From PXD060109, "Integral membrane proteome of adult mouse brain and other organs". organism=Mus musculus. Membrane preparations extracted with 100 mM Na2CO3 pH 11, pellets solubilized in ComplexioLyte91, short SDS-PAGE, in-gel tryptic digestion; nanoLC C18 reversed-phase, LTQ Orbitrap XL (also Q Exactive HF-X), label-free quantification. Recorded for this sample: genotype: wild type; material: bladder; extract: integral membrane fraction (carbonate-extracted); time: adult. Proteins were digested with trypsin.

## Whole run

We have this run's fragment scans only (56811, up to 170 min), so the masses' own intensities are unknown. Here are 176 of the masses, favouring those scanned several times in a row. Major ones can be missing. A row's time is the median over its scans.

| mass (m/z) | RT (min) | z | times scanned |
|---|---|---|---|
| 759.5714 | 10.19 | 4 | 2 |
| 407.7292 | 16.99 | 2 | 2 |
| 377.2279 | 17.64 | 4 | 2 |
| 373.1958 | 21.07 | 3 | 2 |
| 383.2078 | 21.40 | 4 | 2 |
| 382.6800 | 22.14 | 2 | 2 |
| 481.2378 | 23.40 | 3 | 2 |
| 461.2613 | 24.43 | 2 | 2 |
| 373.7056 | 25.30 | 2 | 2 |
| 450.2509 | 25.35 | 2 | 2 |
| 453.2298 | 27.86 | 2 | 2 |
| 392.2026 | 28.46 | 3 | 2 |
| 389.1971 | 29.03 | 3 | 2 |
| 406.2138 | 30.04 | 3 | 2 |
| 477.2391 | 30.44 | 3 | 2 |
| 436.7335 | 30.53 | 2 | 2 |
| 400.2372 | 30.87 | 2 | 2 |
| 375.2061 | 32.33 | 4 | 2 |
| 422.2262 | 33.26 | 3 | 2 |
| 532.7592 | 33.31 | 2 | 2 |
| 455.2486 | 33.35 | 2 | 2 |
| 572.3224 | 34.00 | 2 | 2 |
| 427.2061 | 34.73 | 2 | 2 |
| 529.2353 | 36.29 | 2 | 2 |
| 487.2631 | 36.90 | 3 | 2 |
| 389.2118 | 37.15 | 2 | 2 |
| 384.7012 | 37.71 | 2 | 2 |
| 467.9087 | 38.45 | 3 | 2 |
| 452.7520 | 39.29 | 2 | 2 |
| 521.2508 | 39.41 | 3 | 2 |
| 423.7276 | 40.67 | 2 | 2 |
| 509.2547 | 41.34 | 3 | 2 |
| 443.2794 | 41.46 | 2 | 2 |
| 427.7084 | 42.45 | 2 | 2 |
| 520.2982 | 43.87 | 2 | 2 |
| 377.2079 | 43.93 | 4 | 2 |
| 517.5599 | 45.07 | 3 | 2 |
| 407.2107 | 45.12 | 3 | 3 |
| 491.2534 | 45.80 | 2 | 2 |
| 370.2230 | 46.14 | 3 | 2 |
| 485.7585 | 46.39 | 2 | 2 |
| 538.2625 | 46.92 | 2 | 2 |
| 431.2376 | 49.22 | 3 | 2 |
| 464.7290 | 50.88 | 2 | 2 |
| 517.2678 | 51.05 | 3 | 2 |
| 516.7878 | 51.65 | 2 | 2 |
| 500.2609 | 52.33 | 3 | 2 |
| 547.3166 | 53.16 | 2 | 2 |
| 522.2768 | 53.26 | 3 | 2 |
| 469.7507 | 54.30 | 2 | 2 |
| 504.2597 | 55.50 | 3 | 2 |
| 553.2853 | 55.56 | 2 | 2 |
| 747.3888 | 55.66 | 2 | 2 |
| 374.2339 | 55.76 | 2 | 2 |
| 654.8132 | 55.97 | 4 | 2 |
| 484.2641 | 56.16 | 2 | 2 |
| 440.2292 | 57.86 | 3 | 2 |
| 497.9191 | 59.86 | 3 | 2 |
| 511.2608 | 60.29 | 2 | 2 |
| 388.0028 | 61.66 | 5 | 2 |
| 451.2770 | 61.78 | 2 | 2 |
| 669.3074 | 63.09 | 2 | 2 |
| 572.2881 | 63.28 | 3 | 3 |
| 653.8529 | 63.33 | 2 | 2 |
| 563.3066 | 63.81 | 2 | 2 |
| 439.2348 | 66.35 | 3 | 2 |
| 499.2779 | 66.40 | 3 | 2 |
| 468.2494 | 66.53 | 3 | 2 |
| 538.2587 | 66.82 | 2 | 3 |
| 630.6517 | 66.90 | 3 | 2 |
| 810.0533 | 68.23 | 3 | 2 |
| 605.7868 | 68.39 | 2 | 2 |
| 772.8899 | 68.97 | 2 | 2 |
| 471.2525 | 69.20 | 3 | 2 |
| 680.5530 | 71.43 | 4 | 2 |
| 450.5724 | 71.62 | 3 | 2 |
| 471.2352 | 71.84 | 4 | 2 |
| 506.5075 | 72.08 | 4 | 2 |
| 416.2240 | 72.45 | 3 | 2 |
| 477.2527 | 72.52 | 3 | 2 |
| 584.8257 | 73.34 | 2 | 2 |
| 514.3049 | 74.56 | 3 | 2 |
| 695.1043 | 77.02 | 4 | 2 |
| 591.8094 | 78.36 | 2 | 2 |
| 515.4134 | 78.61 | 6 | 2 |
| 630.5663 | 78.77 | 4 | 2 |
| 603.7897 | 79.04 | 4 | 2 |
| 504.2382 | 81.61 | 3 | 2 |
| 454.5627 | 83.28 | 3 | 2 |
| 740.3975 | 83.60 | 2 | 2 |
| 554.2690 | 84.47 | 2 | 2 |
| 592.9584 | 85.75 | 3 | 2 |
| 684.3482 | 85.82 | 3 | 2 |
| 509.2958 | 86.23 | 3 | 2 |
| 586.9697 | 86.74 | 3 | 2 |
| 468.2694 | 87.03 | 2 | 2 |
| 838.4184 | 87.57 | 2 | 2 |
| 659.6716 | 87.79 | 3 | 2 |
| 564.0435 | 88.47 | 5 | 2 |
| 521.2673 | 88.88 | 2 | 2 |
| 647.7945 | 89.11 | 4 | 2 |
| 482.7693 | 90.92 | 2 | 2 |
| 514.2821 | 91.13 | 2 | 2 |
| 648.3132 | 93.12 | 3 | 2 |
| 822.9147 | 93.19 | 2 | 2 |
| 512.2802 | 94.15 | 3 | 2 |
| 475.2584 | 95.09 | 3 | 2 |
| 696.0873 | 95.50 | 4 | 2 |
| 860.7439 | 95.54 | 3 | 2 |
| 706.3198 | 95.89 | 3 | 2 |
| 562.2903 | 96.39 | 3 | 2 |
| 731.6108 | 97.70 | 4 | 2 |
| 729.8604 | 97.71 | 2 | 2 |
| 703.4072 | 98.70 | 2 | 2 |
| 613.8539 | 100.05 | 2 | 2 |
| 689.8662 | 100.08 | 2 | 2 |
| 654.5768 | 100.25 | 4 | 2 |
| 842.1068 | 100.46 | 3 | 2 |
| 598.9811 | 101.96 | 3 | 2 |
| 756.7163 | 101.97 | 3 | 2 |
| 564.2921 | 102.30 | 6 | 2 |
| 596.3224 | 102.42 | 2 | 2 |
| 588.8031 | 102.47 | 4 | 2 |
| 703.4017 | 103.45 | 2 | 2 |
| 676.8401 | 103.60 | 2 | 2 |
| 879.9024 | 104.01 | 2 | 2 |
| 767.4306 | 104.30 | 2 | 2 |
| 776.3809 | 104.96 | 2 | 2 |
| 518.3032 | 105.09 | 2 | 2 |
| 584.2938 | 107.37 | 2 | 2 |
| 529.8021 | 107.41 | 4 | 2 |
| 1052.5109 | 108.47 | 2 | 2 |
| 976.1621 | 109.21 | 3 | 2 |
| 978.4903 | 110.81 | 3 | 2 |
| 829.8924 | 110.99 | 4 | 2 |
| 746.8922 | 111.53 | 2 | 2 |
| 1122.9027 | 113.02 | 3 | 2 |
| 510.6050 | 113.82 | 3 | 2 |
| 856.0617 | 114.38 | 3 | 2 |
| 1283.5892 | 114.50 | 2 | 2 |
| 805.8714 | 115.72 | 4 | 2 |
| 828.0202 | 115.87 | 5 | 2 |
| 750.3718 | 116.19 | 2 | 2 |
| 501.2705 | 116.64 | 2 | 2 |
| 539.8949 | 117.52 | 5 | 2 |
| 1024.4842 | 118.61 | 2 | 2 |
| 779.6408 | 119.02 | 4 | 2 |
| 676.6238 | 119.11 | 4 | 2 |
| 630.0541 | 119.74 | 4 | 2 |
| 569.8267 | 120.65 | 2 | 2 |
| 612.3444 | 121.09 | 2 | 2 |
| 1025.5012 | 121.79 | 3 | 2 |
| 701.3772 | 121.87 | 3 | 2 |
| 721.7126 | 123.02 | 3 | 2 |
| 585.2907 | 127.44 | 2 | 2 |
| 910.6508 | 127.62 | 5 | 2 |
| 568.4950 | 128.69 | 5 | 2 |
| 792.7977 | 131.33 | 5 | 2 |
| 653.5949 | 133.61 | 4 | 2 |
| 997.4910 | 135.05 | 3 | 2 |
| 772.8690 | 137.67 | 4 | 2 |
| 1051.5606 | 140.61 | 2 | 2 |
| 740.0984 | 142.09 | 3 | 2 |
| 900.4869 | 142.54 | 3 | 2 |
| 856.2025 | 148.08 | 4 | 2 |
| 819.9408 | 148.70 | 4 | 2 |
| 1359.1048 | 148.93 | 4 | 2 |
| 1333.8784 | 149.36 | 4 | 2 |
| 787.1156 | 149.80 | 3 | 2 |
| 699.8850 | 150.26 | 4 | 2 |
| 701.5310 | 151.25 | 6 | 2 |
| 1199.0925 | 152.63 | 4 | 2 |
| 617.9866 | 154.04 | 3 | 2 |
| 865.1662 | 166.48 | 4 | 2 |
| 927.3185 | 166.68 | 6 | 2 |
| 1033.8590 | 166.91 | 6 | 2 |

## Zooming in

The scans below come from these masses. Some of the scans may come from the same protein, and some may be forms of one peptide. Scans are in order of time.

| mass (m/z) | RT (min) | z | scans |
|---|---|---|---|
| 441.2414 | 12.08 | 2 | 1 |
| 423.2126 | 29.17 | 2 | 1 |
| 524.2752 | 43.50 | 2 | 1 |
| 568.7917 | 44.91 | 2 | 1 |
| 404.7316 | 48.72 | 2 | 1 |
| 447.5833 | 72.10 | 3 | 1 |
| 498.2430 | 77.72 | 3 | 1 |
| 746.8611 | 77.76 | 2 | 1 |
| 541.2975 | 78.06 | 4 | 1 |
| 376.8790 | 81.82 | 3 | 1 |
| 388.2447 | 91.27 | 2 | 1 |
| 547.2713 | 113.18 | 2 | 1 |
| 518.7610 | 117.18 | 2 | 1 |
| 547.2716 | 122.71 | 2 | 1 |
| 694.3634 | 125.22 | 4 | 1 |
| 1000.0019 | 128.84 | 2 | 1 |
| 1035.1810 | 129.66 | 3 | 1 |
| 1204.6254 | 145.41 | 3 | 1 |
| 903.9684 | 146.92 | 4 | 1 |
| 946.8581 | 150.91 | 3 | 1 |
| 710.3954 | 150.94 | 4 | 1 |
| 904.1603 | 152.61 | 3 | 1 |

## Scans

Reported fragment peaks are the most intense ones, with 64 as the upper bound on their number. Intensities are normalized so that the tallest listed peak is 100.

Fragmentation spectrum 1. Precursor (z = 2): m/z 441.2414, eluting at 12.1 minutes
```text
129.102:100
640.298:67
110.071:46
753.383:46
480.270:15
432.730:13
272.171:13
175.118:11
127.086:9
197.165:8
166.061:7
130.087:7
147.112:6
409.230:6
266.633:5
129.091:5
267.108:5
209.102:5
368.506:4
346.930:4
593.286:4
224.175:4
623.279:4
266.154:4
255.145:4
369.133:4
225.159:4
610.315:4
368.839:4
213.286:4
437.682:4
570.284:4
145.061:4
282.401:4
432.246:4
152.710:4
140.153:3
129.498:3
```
Assignments: 110.071 imm H, 175.118 y1, 209.102 AH internal, 224.175 b2-H2O, 225.159 b2-NH3, 255.145 y2-NH3, 272.171 y2, 369.133 C(cam)AH internal, 409.230 y3, 432.730 precursor-NH3 2+, 480.270 y4, 593.286 b5-NH3, 610.315 b5, 623.279 y5-NH3, 640.298 y5, 753.383 y6
Likeliest peptide: KLC(cam)AHPR
Confidence: secure, 99%
From: Testis-expressed protein 264 homolog (Tex264, E9Q137)

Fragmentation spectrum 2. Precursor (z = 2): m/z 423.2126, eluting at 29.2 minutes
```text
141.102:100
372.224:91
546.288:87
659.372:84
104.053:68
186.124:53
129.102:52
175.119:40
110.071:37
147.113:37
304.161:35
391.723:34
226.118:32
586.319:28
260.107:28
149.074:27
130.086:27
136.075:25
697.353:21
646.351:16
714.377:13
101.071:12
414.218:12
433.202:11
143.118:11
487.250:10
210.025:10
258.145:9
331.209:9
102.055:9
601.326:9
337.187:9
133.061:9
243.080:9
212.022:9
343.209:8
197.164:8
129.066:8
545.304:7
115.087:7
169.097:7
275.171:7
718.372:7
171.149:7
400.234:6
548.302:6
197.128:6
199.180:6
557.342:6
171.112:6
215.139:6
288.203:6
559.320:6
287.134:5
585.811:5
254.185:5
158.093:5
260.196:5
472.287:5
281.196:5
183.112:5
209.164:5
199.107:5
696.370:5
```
Assignments: 101.071 imm Q, 104.053 imm M, 129.102 y1-H2O, 130.086 y1-NH3, 147.113 y1, 243.080 b2-NH3, 258.145 y2-NH3, 260.107 b2, 275.171 y2, 372.224 y3, 487.250 y4, 586.319 y5, 696.370 y6-H2O, 697.353 y6-NH3, 714.377 y6
Likeliest peptide: MQVDPQK
Confidence: secure, 99%
From: Solute carrier family 25 member 3 (Slc25a3, Q8VEM8)

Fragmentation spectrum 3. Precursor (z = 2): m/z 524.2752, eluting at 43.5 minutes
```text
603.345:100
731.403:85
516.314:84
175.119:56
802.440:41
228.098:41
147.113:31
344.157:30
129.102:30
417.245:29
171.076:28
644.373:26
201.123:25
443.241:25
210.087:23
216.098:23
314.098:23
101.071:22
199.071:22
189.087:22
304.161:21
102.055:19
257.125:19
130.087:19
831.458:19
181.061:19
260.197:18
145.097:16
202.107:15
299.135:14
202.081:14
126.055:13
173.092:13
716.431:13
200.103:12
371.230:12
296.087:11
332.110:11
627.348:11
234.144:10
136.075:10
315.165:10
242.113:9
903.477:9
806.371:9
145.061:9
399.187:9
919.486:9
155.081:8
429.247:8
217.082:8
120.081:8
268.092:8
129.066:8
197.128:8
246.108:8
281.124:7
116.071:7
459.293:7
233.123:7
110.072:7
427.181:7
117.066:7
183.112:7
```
Assignments: 101.071 imm Q, 117.066 a2, 145.061 b2, 175.119 y1, 228.098 b3-H2O, 246.108 b3, 299.135 b4-H2O, 304.161 y2, 315.165 SQV internal, 417.245 y3, 443.241 y8-H2O 2+, 516.314 y4, 627.348 y5-NH3, 644.373 y5, 731.403 y6, 802.440 y7
Likeliest peptide: GSTASQVLQ(deam)R
Confidence: secure, 99%
From: Solute carrier family 25 member 3 (Slc25a3, Q8VEM8)

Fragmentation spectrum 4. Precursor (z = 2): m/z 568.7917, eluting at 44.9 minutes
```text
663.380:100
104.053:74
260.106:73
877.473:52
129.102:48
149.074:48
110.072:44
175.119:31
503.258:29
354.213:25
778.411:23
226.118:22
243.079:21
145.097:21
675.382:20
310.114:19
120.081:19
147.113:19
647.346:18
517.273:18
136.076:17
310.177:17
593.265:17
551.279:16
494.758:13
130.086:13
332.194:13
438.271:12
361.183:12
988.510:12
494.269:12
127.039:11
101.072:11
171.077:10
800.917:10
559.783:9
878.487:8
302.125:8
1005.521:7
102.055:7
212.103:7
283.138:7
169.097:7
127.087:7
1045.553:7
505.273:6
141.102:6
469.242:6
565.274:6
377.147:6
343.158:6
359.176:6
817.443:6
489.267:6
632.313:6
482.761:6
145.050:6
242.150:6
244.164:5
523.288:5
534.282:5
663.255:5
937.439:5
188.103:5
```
Compared with scan 2, the neutral mass is about 291.16 Da heavier. Recurring here: scan 2's b2 and y1. Moved by the same mass: that scan's y3 to 663.380 (y5 here), y4 to 778.411 (y6 here), y5 to 877.473 (y7 here), y6 to 1005.521 (y8 here).
Assignments: 101.072 imm Q, 104.053 imm M, 129.102 y1-H2O, 130.086 y1-NH3, 136.076 imm Y, 147.113 y1, 226.118 PQ internal, 243.079 b2-NH3, 260.106 b2, 310.177 y2, 332.194 y5 2+, 343.158 QVD internal, 354.213 PQK internal, 359.176 b3, 438.271 y3, 469.242 DPQK internal, 494.269 y8-H2O 2+, 494.758 y8-NH3 2+, 517.273 PQKY internal, 559.783 precursor-H2O 2+, 663.380 y5, 778.411 y6, 877.473 y7, 988.510 y8-NH3, 1005.521 y8
Likeliest peptide: MQVDPQKYK
Confidence: secure, 99%
From: Solute carrier family 25 member 3 (Slc25a3, Q8VEM8)

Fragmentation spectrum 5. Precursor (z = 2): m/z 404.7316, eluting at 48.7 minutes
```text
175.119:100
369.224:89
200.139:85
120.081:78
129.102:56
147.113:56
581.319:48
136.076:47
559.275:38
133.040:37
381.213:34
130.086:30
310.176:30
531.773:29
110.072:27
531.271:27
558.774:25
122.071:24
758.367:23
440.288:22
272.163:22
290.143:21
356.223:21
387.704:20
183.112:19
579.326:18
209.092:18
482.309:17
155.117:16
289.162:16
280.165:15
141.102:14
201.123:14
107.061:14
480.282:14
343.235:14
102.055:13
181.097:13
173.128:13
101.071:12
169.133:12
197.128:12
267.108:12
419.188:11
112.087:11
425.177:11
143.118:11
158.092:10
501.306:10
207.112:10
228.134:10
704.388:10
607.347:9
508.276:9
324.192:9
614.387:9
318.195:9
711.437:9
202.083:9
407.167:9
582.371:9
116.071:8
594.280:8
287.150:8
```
Assignments: 129.102 y1-H2O, 130.086 y1-NH3, 136.076 imm Y, 147.113 y1, 200.139 a2, 228.134 b2, 272.163 TVA internal, 310.176 y2, 381.213 y3, 480.282 y4
Likeliest peptide: NITVAYK
Confidence: secure, 98%
From: Testis-expressed protein 264 homolog (Tex264, E9Q137)

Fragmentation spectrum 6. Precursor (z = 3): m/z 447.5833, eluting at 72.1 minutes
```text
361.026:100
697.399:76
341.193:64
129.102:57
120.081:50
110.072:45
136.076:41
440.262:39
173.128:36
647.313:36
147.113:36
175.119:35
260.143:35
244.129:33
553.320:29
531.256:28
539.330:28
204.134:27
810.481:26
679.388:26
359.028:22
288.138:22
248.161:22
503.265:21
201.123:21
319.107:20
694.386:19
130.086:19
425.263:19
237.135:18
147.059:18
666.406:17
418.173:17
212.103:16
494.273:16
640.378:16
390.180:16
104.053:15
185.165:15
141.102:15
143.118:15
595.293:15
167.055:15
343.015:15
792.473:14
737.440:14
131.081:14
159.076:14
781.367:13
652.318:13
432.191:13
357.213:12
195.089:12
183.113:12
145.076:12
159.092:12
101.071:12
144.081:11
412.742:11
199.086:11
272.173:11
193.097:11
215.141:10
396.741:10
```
Assignments: 104.053 imm M, 129.102 y1-H2O, 130.086 y1-NH3, 147.113 y1, 159.092 imm W, 260.143 b2, 272.173 y4 2+, 503.265 b4, 640.378 y5, 737.440 y6
Likeliest peptide: KMDKTPPWLPK
Confidence: favoured, 65%
From: Uncharacterized protein (4930564D02Rik, Q9D4S4), if the peptide is right

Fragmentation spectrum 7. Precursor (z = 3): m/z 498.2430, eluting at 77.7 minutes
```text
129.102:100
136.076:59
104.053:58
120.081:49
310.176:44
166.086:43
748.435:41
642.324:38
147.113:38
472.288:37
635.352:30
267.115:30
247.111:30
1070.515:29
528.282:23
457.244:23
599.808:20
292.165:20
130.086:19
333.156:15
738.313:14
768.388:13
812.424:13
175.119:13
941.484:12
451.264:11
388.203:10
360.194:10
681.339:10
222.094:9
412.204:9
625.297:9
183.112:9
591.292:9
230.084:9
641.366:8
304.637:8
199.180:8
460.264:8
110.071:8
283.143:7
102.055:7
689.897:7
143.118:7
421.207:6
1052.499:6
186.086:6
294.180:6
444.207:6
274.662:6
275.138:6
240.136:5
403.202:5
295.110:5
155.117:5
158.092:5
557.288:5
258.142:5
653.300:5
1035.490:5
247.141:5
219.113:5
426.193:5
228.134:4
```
Assignments: 102.055 imm E, 104.053 imm M, 120.081 imm F, 129.102 y1-H2O, 130.086 y1-NH3, 136.076 imm Y, 147.113 y1, 158.092 NA-CO internal, 186.086 NA internal, 219.113 AF internal, 228.134 LN internal, 267.115 a2, 292.165 y2-H2O, 295.110 b2, 310.176 y2, 333.156 NAF internal, 421.207 YKE internal, 444.207 KEEG internal, 457.244 y3, 528.282 y4, 591.292 y10-NH3 2+, 599.808 y10 2+, 625.297 y5-NH3, 642.324 y5, 681.339 y11 2+, 738.313 b6, 812.424 y7, 1052.499 y9-H2O, 1070.515 y9
Likeliest peptide: MYKEEGLNAFYK
Confidence: secure, 99%
From: Solute carrier family 25 member 3 (Slc25a3, Q8VEM8)

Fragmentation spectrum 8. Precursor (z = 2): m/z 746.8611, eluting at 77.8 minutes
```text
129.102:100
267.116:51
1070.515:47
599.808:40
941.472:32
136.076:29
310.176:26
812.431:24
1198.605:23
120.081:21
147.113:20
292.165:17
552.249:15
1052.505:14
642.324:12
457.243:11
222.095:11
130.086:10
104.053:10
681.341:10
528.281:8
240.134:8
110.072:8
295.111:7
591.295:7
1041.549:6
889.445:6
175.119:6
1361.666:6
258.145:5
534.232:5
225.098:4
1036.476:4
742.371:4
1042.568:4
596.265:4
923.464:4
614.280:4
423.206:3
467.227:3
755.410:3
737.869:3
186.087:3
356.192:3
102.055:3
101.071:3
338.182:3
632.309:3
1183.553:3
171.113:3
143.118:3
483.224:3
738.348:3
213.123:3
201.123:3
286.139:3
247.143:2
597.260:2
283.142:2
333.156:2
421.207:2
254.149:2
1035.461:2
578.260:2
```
Same neutral mass as scan 7, at another charge and at about the same time. Shared peaks include scan 7's y2, y3, y4, y5, y7, y9, y10 2+ and y11 2+.
Assignments: 102.055 imm E, 104.053 imm M, 120.081 imm F, 129.102 y1-H2O, 130.086 y1-NH3, 136.076 imm Y, 143.118 GL-CO internal, 147.113 y1, 171.113 GL internal, 186.087 NA internal, 240.134 KE-H2O internal, 258.145 KE internal, 267.116 a2, 292.165 y2-H2O, 295.111 b2, 310.176 y2, 333.156 NAF internal, 356.192 GLNA internal, 421.207 YKE internal, 423.206 b3, 457.243 y3, 483.224 b8 2+, 528.281 y4, 552.249 b4, 591.295 y10-NH3 2+, 599.808 y10 2+, 642.324 y5, 681.341 y11 2+, 738.348 precursor-NH3 2+, 755.410 y6, 812.431 y7, 923.464 y8-H2O, 941.472 y8, 1036.476 b9, 1052.505 y9-H2O, 1070.515 y9, 1183.553 b10, 1198.605 y10, 1361.666 y11
Likeliest peptide: MYKEEGLNAFYK
Confidence: secure, 99%
From: Solute carrier family 25 member 3 (Slc25a3, Q8VEM8)

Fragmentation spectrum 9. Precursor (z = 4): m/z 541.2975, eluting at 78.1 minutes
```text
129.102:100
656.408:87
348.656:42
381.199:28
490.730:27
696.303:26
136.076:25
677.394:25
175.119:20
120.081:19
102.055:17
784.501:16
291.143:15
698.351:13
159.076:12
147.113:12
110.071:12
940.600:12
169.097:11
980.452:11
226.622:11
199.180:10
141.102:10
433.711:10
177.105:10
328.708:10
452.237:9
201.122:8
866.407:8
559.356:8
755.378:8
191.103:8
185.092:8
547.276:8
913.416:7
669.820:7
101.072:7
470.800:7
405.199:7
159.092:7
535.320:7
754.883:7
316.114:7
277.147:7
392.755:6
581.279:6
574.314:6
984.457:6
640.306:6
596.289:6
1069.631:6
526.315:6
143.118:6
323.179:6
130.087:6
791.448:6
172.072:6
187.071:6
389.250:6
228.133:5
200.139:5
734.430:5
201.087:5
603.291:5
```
Assignments: 102.055 imm E, 110.071 imm H, 141.102 PA-CO internal, 159.076 EG-CO internal, 169.097 PA internal, 172.072 GN internal, 175.119 y1, 187.071 EG internal, 191.103 b3 2+, 200.139 NL-CO internal, 201.087 AE internal, 226.622 b4 2+, 228.133 NL internal, 291.143 b5 2+, 316.114 AED internal, 328.708 y6 2+, 348.656 b6 2+, 381.199 b3, 389.250 y3, 392.755 y7 2+, 405.199 b7 2+, 433.711 b8 2+, 452.237 b4, 470.800 y9 2+, 490.730 b9 2+, 526.315 y10-H2O 2+, 535.320 y10 2+, 547.276 b10 2+, 559.356 y5, 581.279 b5, 640.306 b12 2+, 656.408 y6, 677.394 y13 2+, 696.303 b6, 784.501 y7, 791.448 y15 2+, 866.407 b8, 940.600 y9, 980.452 b9, 1069.631 y10
Likeliest peptide: RSHAEDLGNLEGVKPAVLTR
Confidence: secure, 99%
From: Band 3 anion transport protein (Slc4a1, P04919)

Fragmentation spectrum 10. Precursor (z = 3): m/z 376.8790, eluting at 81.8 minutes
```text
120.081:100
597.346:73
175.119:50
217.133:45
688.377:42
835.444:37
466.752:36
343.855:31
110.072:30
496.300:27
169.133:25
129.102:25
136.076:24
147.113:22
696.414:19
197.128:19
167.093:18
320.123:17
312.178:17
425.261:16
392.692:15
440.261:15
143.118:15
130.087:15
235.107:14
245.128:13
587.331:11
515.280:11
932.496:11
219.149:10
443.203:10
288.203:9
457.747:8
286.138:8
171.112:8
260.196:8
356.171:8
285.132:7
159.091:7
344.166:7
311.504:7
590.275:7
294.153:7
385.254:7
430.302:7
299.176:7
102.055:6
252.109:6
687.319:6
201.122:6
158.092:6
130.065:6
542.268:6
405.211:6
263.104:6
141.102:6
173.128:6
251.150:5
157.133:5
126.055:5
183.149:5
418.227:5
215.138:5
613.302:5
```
Assignments: 110.072 imm H, 120.081 imm F, 143.118 a2, 158.092 y1-NH3, 171.112 b2, 175.119 y1, 286.138 b3, 299.176 y5 2+, 312.178 y2, 320.123 GDF internal, 425.261 y3, 496.300 y4, 597.346 y5, 696.414 y6
Likeliest peptide: LGDFVTALHR
Confidence: probable, 90%
From: Atrial natriuretic peptide receptor 1 (Npr1, P18293)

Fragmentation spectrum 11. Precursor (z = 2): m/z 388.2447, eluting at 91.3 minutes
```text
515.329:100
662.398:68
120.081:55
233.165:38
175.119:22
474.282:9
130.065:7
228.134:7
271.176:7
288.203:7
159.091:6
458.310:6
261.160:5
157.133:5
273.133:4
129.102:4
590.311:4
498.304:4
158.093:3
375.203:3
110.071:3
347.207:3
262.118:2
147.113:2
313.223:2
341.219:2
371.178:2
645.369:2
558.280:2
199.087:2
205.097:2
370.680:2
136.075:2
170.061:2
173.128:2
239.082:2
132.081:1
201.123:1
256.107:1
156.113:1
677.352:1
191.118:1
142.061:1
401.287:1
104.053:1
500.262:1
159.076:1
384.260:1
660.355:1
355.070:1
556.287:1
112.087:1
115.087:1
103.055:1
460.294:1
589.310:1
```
Assignments: 112.087 imm R-NH3, 120.081 imm F, 158.093 y1-NH3, 175.119 y1, 205.097 FG internal, 228.134 GGL internal, 233.165 a2, 261.160 b2, 262.118 FGG internal, 271.176 y2-NH3, 288.203 y2, 341.219 GGLI internal, 347.207 a4, 375.203 b4, 384.260 y3-NH3, 401.287 y3, 458.310 y4, 498.304 y5-NH3, 515.329 y5, 645.369 y6-NH3, 662.398 y6
Likeliest peptide: IFGGLIR
Confidence: secure, 99%
From: Band 3 anion transport protein (Slc4a1, P04919)

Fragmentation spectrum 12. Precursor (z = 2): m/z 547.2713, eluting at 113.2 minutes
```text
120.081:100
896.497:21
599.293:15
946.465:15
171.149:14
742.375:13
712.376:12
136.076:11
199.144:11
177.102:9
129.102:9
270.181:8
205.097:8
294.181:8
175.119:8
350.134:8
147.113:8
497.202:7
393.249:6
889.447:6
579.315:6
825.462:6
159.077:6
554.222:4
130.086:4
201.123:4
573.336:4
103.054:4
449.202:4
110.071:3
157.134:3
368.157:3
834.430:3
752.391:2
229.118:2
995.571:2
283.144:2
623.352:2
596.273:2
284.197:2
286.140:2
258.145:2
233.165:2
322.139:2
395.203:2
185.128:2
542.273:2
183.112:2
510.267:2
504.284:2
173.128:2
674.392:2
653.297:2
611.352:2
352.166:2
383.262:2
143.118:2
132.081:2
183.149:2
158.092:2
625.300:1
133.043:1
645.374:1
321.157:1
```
Assignments: 120.081 imm F, 129.102 y1-H2O, 130.086 y1-NH3, 136.076 imm Y, 147.113 y1, 177.102 a2, 205.097 b2, 258.145 E(cam)V-CO internal, 286.140 E(cam)V internal, 294.181 y2, 322.139 YE(cam)-CO internal, 350.134 YE(cam) internal, 352.166 b3, 368.157 GFY internal, 393.249 y3, 449.202 YE(cam)V internal, 497.202 FYE(cam) internal, 554.222 GFYE(cam) internal, 579.315 y4, 596.273 FYE(cam)V internal, 742.375 y5, 889.447 y6, 946.465 y7
Likeliest peptide: FGFYE(cam)VFK
Confidence: probable, 90%
From: Solute carrier family 25 member 3 (Slc25a3, Q8VEM8)

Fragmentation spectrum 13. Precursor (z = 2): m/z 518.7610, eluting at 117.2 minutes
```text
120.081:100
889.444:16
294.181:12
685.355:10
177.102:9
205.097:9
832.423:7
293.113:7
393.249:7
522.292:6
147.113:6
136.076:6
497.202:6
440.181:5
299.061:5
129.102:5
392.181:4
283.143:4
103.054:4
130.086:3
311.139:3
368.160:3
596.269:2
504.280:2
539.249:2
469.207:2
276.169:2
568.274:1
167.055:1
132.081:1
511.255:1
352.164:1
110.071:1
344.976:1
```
Relative to scan 12, the neutral mass is about 57.02 Da lighter. Recurring here: scan 12's b2, b3, y1, y2 and y3. Moved by the same mass: that scan's y4 to 522.292, y5 to 685.355, y6 to 832.423, y7 to 889.444.
Assignments: 120.081 imm F, 129.102 y1-H2O, 130.086 y1-NH3, 136.076 imm Y, 147.113 y1, 177.102 a2, 205.097 b2, 276.169 y2-H2O, 283.143 FY-CO internal, 293.113 YE internal, 294.181 y2, 311.139 FY internal, 352.164 b3, 368.160 GFY internal, 392.181 YEV internal, 393.249 y3, 440.181 FYE internal, 497.202 GFYE internal, 504.280 y4-H2O, 522.292 y4, 539.249 FYEV internal, 685.355 y5, 832.423 y6, 889.444 y7
Likeliest peptide: FGFYEVFK
Confidence: secure, 99%
From: Solute carrier family 25 member 3 (Slc25a3, Q8VEM8)

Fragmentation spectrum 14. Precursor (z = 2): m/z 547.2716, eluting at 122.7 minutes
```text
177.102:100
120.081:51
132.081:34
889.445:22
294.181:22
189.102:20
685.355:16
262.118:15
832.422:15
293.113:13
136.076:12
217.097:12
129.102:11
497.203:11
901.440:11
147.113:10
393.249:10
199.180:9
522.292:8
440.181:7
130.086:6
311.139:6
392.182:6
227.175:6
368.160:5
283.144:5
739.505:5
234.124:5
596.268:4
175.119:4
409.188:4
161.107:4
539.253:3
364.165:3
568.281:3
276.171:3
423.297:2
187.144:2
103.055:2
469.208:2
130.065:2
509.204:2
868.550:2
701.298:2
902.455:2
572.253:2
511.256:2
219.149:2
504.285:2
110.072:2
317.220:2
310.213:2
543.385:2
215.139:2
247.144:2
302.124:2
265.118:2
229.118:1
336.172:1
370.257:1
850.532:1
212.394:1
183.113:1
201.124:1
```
The same precursor as scan 12, but 10 min later. A modification may sit on another residue here, which would move the fragments between the two sites. Recurring here: scan 12's y1, y2 and y3.
Assignments: 120.081 imm F, 129.102 y1-H2O, 130.086 y1-NH3, 136.076 imm Y, 147.113 y1, 177.102 a1, 201.124 EV-CO internal, 219.149 VF-CO internal, 229.118 EV internal, 234.124 a2, 247.144 VF internal, 262.118 b2, 265.118 YE-CO internal, 276.171 y2-H2O, 283.144 FY-CO internal, 293.113 YE internal, 294.181 y2, 311.139 FY internal, 368.160 GFY internal, 392.182 YEV internal, 393.249 y3, 409.188 b3, 440.181 FYE internal, 497.203 GFYE internal, 504.285 y4-H2O, 522.292 y4, 539.253 FYEV internal, 572.253 b4, 685.355 y5, 701.298 b5, 832.422 y6, 889.445 y7
Likeliest peptide: (cam)-FGFYEVFK
Confidence: probable, 85%
From: Solute carrier family 25 member 3 (Slc25a3, Q8VEM8)

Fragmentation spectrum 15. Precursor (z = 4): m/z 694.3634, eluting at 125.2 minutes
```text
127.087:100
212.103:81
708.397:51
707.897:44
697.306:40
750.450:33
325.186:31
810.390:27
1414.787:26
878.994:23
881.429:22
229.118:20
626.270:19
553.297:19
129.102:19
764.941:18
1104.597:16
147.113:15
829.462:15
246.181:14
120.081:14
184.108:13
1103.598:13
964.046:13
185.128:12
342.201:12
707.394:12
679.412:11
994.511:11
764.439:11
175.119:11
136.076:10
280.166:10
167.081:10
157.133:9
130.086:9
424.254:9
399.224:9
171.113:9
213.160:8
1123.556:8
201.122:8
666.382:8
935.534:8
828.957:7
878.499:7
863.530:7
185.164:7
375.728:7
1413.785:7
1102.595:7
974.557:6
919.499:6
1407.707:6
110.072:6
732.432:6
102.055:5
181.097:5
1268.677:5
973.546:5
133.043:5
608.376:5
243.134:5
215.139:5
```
Assignments: 102.055 imm E, 133.043 imm C(cam), 136.076 imm Y, 167.081 b2-H2O, 175.119 y1, 375.728 b8 2+, 608.376 b6, 626.270 y4, 679.412 b7, 697.306 y5, 732.432 b8-H2O, 750.450 b8, 810.390 y6, 863.530 b9, 881.429 y7, 994.511 y8, 1123.556 y9, 1407.707 y13
Likeliest peptide: SPKPVVAAISGSC(cam)LGGGLELAIAC(cam)QYR
Confidence: probable, 90%
From: Trifunctional enzyme subunit alpha, mitochondrial (Hadha, Q8BMS1)

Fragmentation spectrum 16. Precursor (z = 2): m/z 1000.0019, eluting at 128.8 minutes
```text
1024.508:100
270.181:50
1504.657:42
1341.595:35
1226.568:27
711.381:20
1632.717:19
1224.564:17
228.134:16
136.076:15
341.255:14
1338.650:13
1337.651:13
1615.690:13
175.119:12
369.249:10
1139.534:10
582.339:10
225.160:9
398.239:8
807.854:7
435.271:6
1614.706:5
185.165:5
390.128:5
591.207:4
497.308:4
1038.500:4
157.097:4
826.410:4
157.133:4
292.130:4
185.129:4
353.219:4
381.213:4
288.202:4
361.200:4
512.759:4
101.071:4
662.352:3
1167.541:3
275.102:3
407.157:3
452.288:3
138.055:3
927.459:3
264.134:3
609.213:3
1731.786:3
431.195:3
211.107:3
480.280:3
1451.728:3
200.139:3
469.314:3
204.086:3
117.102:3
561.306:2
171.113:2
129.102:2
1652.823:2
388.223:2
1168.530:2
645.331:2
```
Assignments: 136.076 imm Y, 157.133 a2, 175.119 y1, 185.129 b2, 361.200 y2, 645.331 b6-NH3, 662.352 b6, 826.410 y13 2+, 1038.500 y7, 1167.541 y8, 1224.564 y9, 1337.651 y10, 1338.650 y10 isotope
Likeliest peptide: ALYSNILGEE(cam)NTYLWR
Confidence: outside chance, 35%
From: Solute carrier family 25 member 3 (Slc25a3, Q8VEM8), if the peptide is right

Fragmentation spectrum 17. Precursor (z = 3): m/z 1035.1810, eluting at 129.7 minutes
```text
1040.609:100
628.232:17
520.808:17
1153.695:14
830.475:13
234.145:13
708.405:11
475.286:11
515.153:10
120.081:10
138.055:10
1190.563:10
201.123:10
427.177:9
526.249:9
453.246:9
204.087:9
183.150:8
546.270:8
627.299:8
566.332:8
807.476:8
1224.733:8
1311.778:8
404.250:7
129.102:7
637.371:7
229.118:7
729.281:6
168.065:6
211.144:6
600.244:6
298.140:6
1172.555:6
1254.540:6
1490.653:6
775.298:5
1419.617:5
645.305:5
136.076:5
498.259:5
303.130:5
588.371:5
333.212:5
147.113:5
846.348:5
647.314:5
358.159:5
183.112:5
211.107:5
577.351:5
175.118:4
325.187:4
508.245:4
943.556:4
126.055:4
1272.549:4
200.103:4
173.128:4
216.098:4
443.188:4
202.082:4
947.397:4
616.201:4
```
Assignments: 120.081 imm F, 129.102 y1-H2O, 147.113 y1, 183.150 LP-CO internal, 201.123 a2, 202.082 SN internal, 211.107 b2-H2O, 211.144 LP internal, 216.098 NT internal, 229.118 b2, 234.145 y2, 303.130 SNT internal, 325.187 PIN internal, 333.212 y3, 358.159 b3, 404.250 y4, 427.177 b4-H2O, 453.246 PINQ internal, 475.286 y5, 515.153 PEHC(triox) internal, 520.808 y10 2+, 526.249 b5-H2O, 566.332 PINQI internal, 577.351 y11 2+, 588.371 y6, 627.299 b6-H2O, 637.371 PINQIA internal, 645.305 b6, 830.475 y8, 943.556 y9, 1040.609 y10, 1153.695 y11, 1224.733 y12, 1254.540 b11-H2O, 1272.549 b11, 1419.617 b12, 1490.653 b13
Likeliest peptide: EVESVTPEHC(triox)IFASNTSALPINQIAAVSK
Confidence: favoured, 80%
From: Trifunctional enzyme subunit alpha, mitochondrial (Hadha, Q8BMS1), if the peptide is right

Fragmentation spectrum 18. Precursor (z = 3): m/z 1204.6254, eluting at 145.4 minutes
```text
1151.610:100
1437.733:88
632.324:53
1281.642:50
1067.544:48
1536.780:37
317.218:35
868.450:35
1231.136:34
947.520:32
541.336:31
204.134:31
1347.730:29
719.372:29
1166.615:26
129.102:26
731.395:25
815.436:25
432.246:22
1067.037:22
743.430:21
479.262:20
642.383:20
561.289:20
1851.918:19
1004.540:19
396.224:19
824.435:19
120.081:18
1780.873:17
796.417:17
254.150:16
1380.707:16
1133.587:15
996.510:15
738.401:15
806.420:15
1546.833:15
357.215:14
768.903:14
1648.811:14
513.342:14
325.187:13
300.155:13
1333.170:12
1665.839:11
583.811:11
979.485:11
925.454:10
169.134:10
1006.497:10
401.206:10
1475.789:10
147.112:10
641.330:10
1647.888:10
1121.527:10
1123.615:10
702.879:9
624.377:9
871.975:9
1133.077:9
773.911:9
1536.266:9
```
Assignments: 120.081 imm F, 129.102 y1-H2O, 147.112 y1, 204.134 y2, 254.150 PVG internal, 300.155 LDA internal, 317.218 y3, 325.187 PVGA internal, 357.215 b3, 396.224 PVGAA internal, 401.206 DALT internal, 432.246 y4, 513.342 a5, 541.336 b5, 561.289 y5, 583.811 y11 2+, 624.377 b6-H2O, 632.324 y6, 641.330 y12 2+, 642.383 b6, 702.879 b14 2+, 719.372 y14 2+, 731.395 y7, 738.401 b15 2+, 743.430 b7, 768.903 y15 2+, 773.911 b16 2+, 815.436 b17-H2O 2+, 824.435 b17 2+, 868.450 y8, 871.975 b18-H2O 2+, 947.520 b9, 979.485 y9-NH3, 996.510 y9, 1004.540 b10, 1067.544 y10, 1123.615 a11, 1133.077 y23 2+, 1133.587 b11-H2O, 1151.610 b11, 1166.615 y11, 1231.136 y25 2+, 1281.642 y12, 1333.170 y27 2+, 1347.730 b13, 1380.707 y13, 1437.733 y14, 1475.789 b15, 1536.266 y31 2+, 1546.833 b16, 1647.888 b17, 1648.811 y16-NH3, 1665.839 y16, 1780.873 y17, 1851.918 y18
Likeliest peptide: KLDALTTGFGFPVGAATLADEVGVDVAQHVAEDLGK
Confidence: secure, 99%
From: Trifunctional enzyme subunit alpha, mitochondrial (Hadha, Q8BMS1)

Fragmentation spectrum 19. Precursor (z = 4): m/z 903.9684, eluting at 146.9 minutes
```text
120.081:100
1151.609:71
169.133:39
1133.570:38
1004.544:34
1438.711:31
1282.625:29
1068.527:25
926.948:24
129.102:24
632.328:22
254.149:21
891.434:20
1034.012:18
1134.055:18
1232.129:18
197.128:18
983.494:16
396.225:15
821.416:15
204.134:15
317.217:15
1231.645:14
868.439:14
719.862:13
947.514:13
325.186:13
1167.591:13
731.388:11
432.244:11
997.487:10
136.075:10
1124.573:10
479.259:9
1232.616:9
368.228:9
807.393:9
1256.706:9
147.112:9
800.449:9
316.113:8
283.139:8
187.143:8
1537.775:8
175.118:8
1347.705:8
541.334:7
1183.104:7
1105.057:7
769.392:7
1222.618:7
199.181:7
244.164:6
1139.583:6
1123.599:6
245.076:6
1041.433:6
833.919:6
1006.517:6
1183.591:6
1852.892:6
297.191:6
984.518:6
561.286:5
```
Compared with scan 18, the neutral mass is about 0.99 Da heavier. Shared peaks include that scan's y1, y2, y3, y4, y5, y6, y7 and y8. Moved by the same mass: scan 18's y9 to 997.487, y10 to 1068.527, y11 to 1167.591, y12 to 1282.625, y14 to 1438.711.
Assignments: 120.081 imm F, 129.102 y1-H2O, 147.112 y1, 169.133 PV-CO internal, 197.128 PV internal, 204.134 y2, 245.076 DE internal, 254.149 PVG internal, 316.113 ADE internal, 317.217 y3, 325.186 PVGA internal, 396.225 PVGAA internal, 432.244 y4, 541.334 b5, 561.286 y5, 632.328 y6, 719.862 y14 2+, 731.388 y7, 769.392 y15 2+, 800.449 b8, 821.416 y25 3+, 833.919 y16 2+, 868.439 y8, 891.434 y17 2+, 926.948 y18 2+, 947.514 b9, 983.494 y19 2+, 997.487 y9, 1004.544 b10, 1034.012 y20 2+, 1068.527 y10, 1105.057 y22 2+, 1124.573 y34 3+, 1133.570 y23 2+, 1151.609 b11, 1167.591 y11, 1183.104 y24 2+, 1222.618 y25-H2O 2+, 1231.645 y25 2+, 1282.625 y12, 1347.705 b13, 1438.711 y14, 1537.775 y15, 1852.892 y18
Likeliest peptide: KLDALTTGFGFPVGAATLADEVGVDVAQ(deam)HVAEDLGK
Confidence: secure, 99%
From: Trifunctional enzyme subunit alpha, mitochondrial (Hadha, Q8BMS1)

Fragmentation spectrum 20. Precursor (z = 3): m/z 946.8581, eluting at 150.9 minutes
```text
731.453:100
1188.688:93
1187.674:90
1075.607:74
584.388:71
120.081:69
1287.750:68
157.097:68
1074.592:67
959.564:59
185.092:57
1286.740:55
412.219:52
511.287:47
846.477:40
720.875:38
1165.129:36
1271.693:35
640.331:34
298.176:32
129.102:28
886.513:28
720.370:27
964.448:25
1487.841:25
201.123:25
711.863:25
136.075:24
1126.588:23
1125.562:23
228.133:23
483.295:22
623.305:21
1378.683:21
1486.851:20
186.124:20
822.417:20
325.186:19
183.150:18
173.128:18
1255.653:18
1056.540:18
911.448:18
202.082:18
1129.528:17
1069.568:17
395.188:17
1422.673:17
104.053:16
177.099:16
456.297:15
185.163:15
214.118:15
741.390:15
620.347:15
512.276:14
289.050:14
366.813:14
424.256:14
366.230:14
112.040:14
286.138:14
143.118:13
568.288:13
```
Assignments: 120.081 imm F, 129.102 y1-H2O, 157.097 a2, 173.128 SL-CO internal, 185.092 b2, 186.124 NV-CO internal, 201.123 SL internal, 202.082 NS internal, 214.118 NV internal, 228.133 IN internal, 286.138 LDG internal, 298.176 b3, 325.186 PIN internal, 366.230 y6 2+, 395.188 b4-NH3, 412.219 b4, 424.256 PINV internal, 511.287 b5, 584.388 y5, 623.305 b6-NH3, 640.331 b6, 731.453 y6, 846.477 y7, 959.564 y8, 1074.592 y9, 1125.562 b11, 1187.674 y10, 1188.688 y10 isotope, 1286.740 y11, 1287.750 y11 isotope, 1486.851 y13
Likeliest peptide: SPINVESLLDGLNSLVLDLDFPALRK
Confidence: secure, 99%
From: Rho-associated protein kinase 2 (Rock2, P70336)

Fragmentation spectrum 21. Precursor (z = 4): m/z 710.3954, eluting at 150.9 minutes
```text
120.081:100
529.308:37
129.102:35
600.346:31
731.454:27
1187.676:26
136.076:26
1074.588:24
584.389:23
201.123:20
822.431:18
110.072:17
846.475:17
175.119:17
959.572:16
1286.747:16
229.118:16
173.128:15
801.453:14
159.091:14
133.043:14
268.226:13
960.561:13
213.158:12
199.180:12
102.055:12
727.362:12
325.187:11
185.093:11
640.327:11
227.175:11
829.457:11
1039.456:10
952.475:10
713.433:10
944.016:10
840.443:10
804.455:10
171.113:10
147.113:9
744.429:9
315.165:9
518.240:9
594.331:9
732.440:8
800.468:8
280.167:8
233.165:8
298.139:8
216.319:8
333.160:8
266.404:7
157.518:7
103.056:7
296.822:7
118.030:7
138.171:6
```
Same neutral mass as scan 20, in a different charge state and at about the same time. The peaks in common include that scan's b6, y5, y6, y7, y8, y9, y10 and y11.
Assignments: 102.055 imm E, 120.081 imm F, 129.102 y1-H2O, 147.113 y1, 185.093 b2, 280.167 b3-H2O, 315.165 LNS internal, 325.187 PIN internal, 584.389 y5, 640.327 b6, 727.362 b7, 731.454 y6, 822.431 b8-H2O, 829.457 y7-NH3, 840.443 b8, 846.475 y7, 959.572 y8, 1074.588 y9, 1187.676 y10, 1286.747 y11
Likeliest peptide: SPINVESLLDGLNSLVLDLDFPALRK
Confidence: probable, 90%
From: Rho-associated protein kinase 2 (Rock2, P70336)

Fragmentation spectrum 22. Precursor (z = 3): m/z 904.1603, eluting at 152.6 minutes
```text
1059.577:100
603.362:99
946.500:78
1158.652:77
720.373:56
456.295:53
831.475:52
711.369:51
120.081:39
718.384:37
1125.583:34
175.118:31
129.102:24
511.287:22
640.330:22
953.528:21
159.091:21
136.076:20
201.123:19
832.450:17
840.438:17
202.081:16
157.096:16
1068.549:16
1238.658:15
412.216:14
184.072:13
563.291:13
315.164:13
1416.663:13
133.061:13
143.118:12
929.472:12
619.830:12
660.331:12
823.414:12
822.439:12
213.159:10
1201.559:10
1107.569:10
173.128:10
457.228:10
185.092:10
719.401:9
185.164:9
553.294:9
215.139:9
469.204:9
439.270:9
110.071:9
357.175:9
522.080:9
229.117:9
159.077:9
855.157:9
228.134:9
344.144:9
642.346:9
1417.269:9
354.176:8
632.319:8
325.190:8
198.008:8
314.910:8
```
Compared with scan 20, this peptide measures about 128.09 Da lighter. The peaks in common include scan 20's b2, b4, b5, b6 and b11. Shifted by that mass: that scan's y5 to 456.295 (y4 here), y6 to 603.362 (y5 here), y7 to 718.384 (y6 here), y8 to 831.475 (y7 here), y9 to 946.500 (y8 here).
Assignments: 120.081 imm F, 157.096 a2, 173.128 SL-CO internal, 175.118 y1, 184.072 NS-H2O internal, 185.092 b2, 185.164 LV-CO internal, 201.123 SL internal, 202.081 NS internal, 213.159 LV internal, 228.134 IN internal, 229.117 VE internal, 315.164 LNS internal, 344.144 DLD internal, 412.216 b4, 439.270 y4-NH3, 456.295 y4, 457.228 LDLD internal, 511.287 b5, 553.294 PINVE internal, 603.362 y5, 640.330 b6, 718.384 y6, 822.439 b8-H2O, 823.414 b8-NH3, 831.475 y7, 840.438 b8, 929.472 y8-NH3, 946.500 y8, 953.528 b9, 1059.577 y9, 1068.549 b10, 1107.569 b11-H2O, 1125.583 b11, 1158.652 y10, 1238.658 b12
Likeliest peptide: SPINVESLLDGLNSLVLDLDFPALR
Confidence: secure, 99%
From: Rho-associated protein kinase 2 (Rock2, P70336)

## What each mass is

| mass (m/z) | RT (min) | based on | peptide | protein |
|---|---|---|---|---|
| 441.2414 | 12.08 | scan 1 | KLC(cam)AHPR | Tex264 |
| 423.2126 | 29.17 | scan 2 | MQVDPQK | Slc25a3 |
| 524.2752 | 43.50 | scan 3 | GSTASQVLQ(deam)R | Slc25a3 |
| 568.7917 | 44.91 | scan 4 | MQVDPQKYK | Slc25a3 |
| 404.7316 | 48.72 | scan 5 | NITVAYK | Tex264 |
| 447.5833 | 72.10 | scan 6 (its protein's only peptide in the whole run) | KMDKTPPWLPK (uncertain) | Uncharacterized protein (Q9D4S4), if the peptide is right (rests on one peptide) |
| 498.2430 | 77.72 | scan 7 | MYKEEGLNAFYK | Slc25a3 |
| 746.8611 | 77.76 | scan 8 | MYKEEGLNAFYK | Slc25a3 |
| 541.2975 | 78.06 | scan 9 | RSHAEDLGNLEGVKPAVLTR | Slc4a1 |
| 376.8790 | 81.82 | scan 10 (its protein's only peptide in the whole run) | LGDFVTALHR | Npr1 (rests on one peptide) |
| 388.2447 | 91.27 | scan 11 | IFGGLIR | Slc4a1 |
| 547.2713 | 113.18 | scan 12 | FGFYE(cam)VFK | Slc25a3 |
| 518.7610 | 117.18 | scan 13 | FGFYEVFK | Slc25a3 |
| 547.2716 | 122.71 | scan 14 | (cam)-FGFYEVFK | Slc25a3 |
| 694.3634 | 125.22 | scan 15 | SPKPVVAAISGSC(cam)LGGGLELAIAC(cam)QYR | Hadha |
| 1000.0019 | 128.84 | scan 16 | ALYSNILGEE(cam)NTYLWR (only a guess) | Slc25a3, if the peptide is right |
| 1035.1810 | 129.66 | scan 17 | EVESVTPEHC(triox)IFASNTSALPINQIAAVSK (uncertain) | Hadha, if the peptide is right |
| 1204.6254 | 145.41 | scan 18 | KLDALTTGFGFPVGAATLADEVGVDVAQHVAEDLGK | Hadha |
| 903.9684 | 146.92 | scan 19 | KLDALTTGFGFPVGAATLADEVGVDVAQ(deam)HVAEDLGK | Hadha |
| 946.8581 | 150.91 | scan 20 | SPINVESLLDGLNSLVLDLDFPALRK | Rock2 |
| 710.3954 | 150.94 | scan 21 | SPINVESLLDGLNSLVLDLDFPALRK | Rock2 |
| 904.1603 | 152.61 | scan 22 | SPINVESLLDGLNSLVLDLDFPALR | Rock2 |

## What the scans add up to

- Scans 1 and 5: 2 peptides of Testis-expressed protein 264 homolog (Tex264, E9Q137). These scans cover residues 45-51 and 163-169 of its 309 residues.
- Scans 2, 3, 4, 7, 8, 12, 13 and 14: 5 peptides of Solute carrier family 25 member 3 (Slc25a3, Q8VEM8). These scans cover residues 88-96, 133-140, 202-213 and 291-300 of its 357 residues. Scan 16 may belong here too.
- Scans 9 and 11: 2 peptides of Band 3 anion transport protein (Slc4a1, P04919). These scans cover residues 175-194 and 397-403 of its 929 residues.
- Scans 15, 18 and 19: 2 peptides of Trifunctional enzyme subunit alpha, mitochondrial (Hadha, Q8BMS1). These scans cover residues 133-159 and 570-605 of its 763 residues. Scan 17 may belong here too.
- Scans 20, 21 and 22: 2 peptides of Rho-associated protein kinase 2 (Rock2, P70336). These scans cover residues 39-64 of its 1388 residues.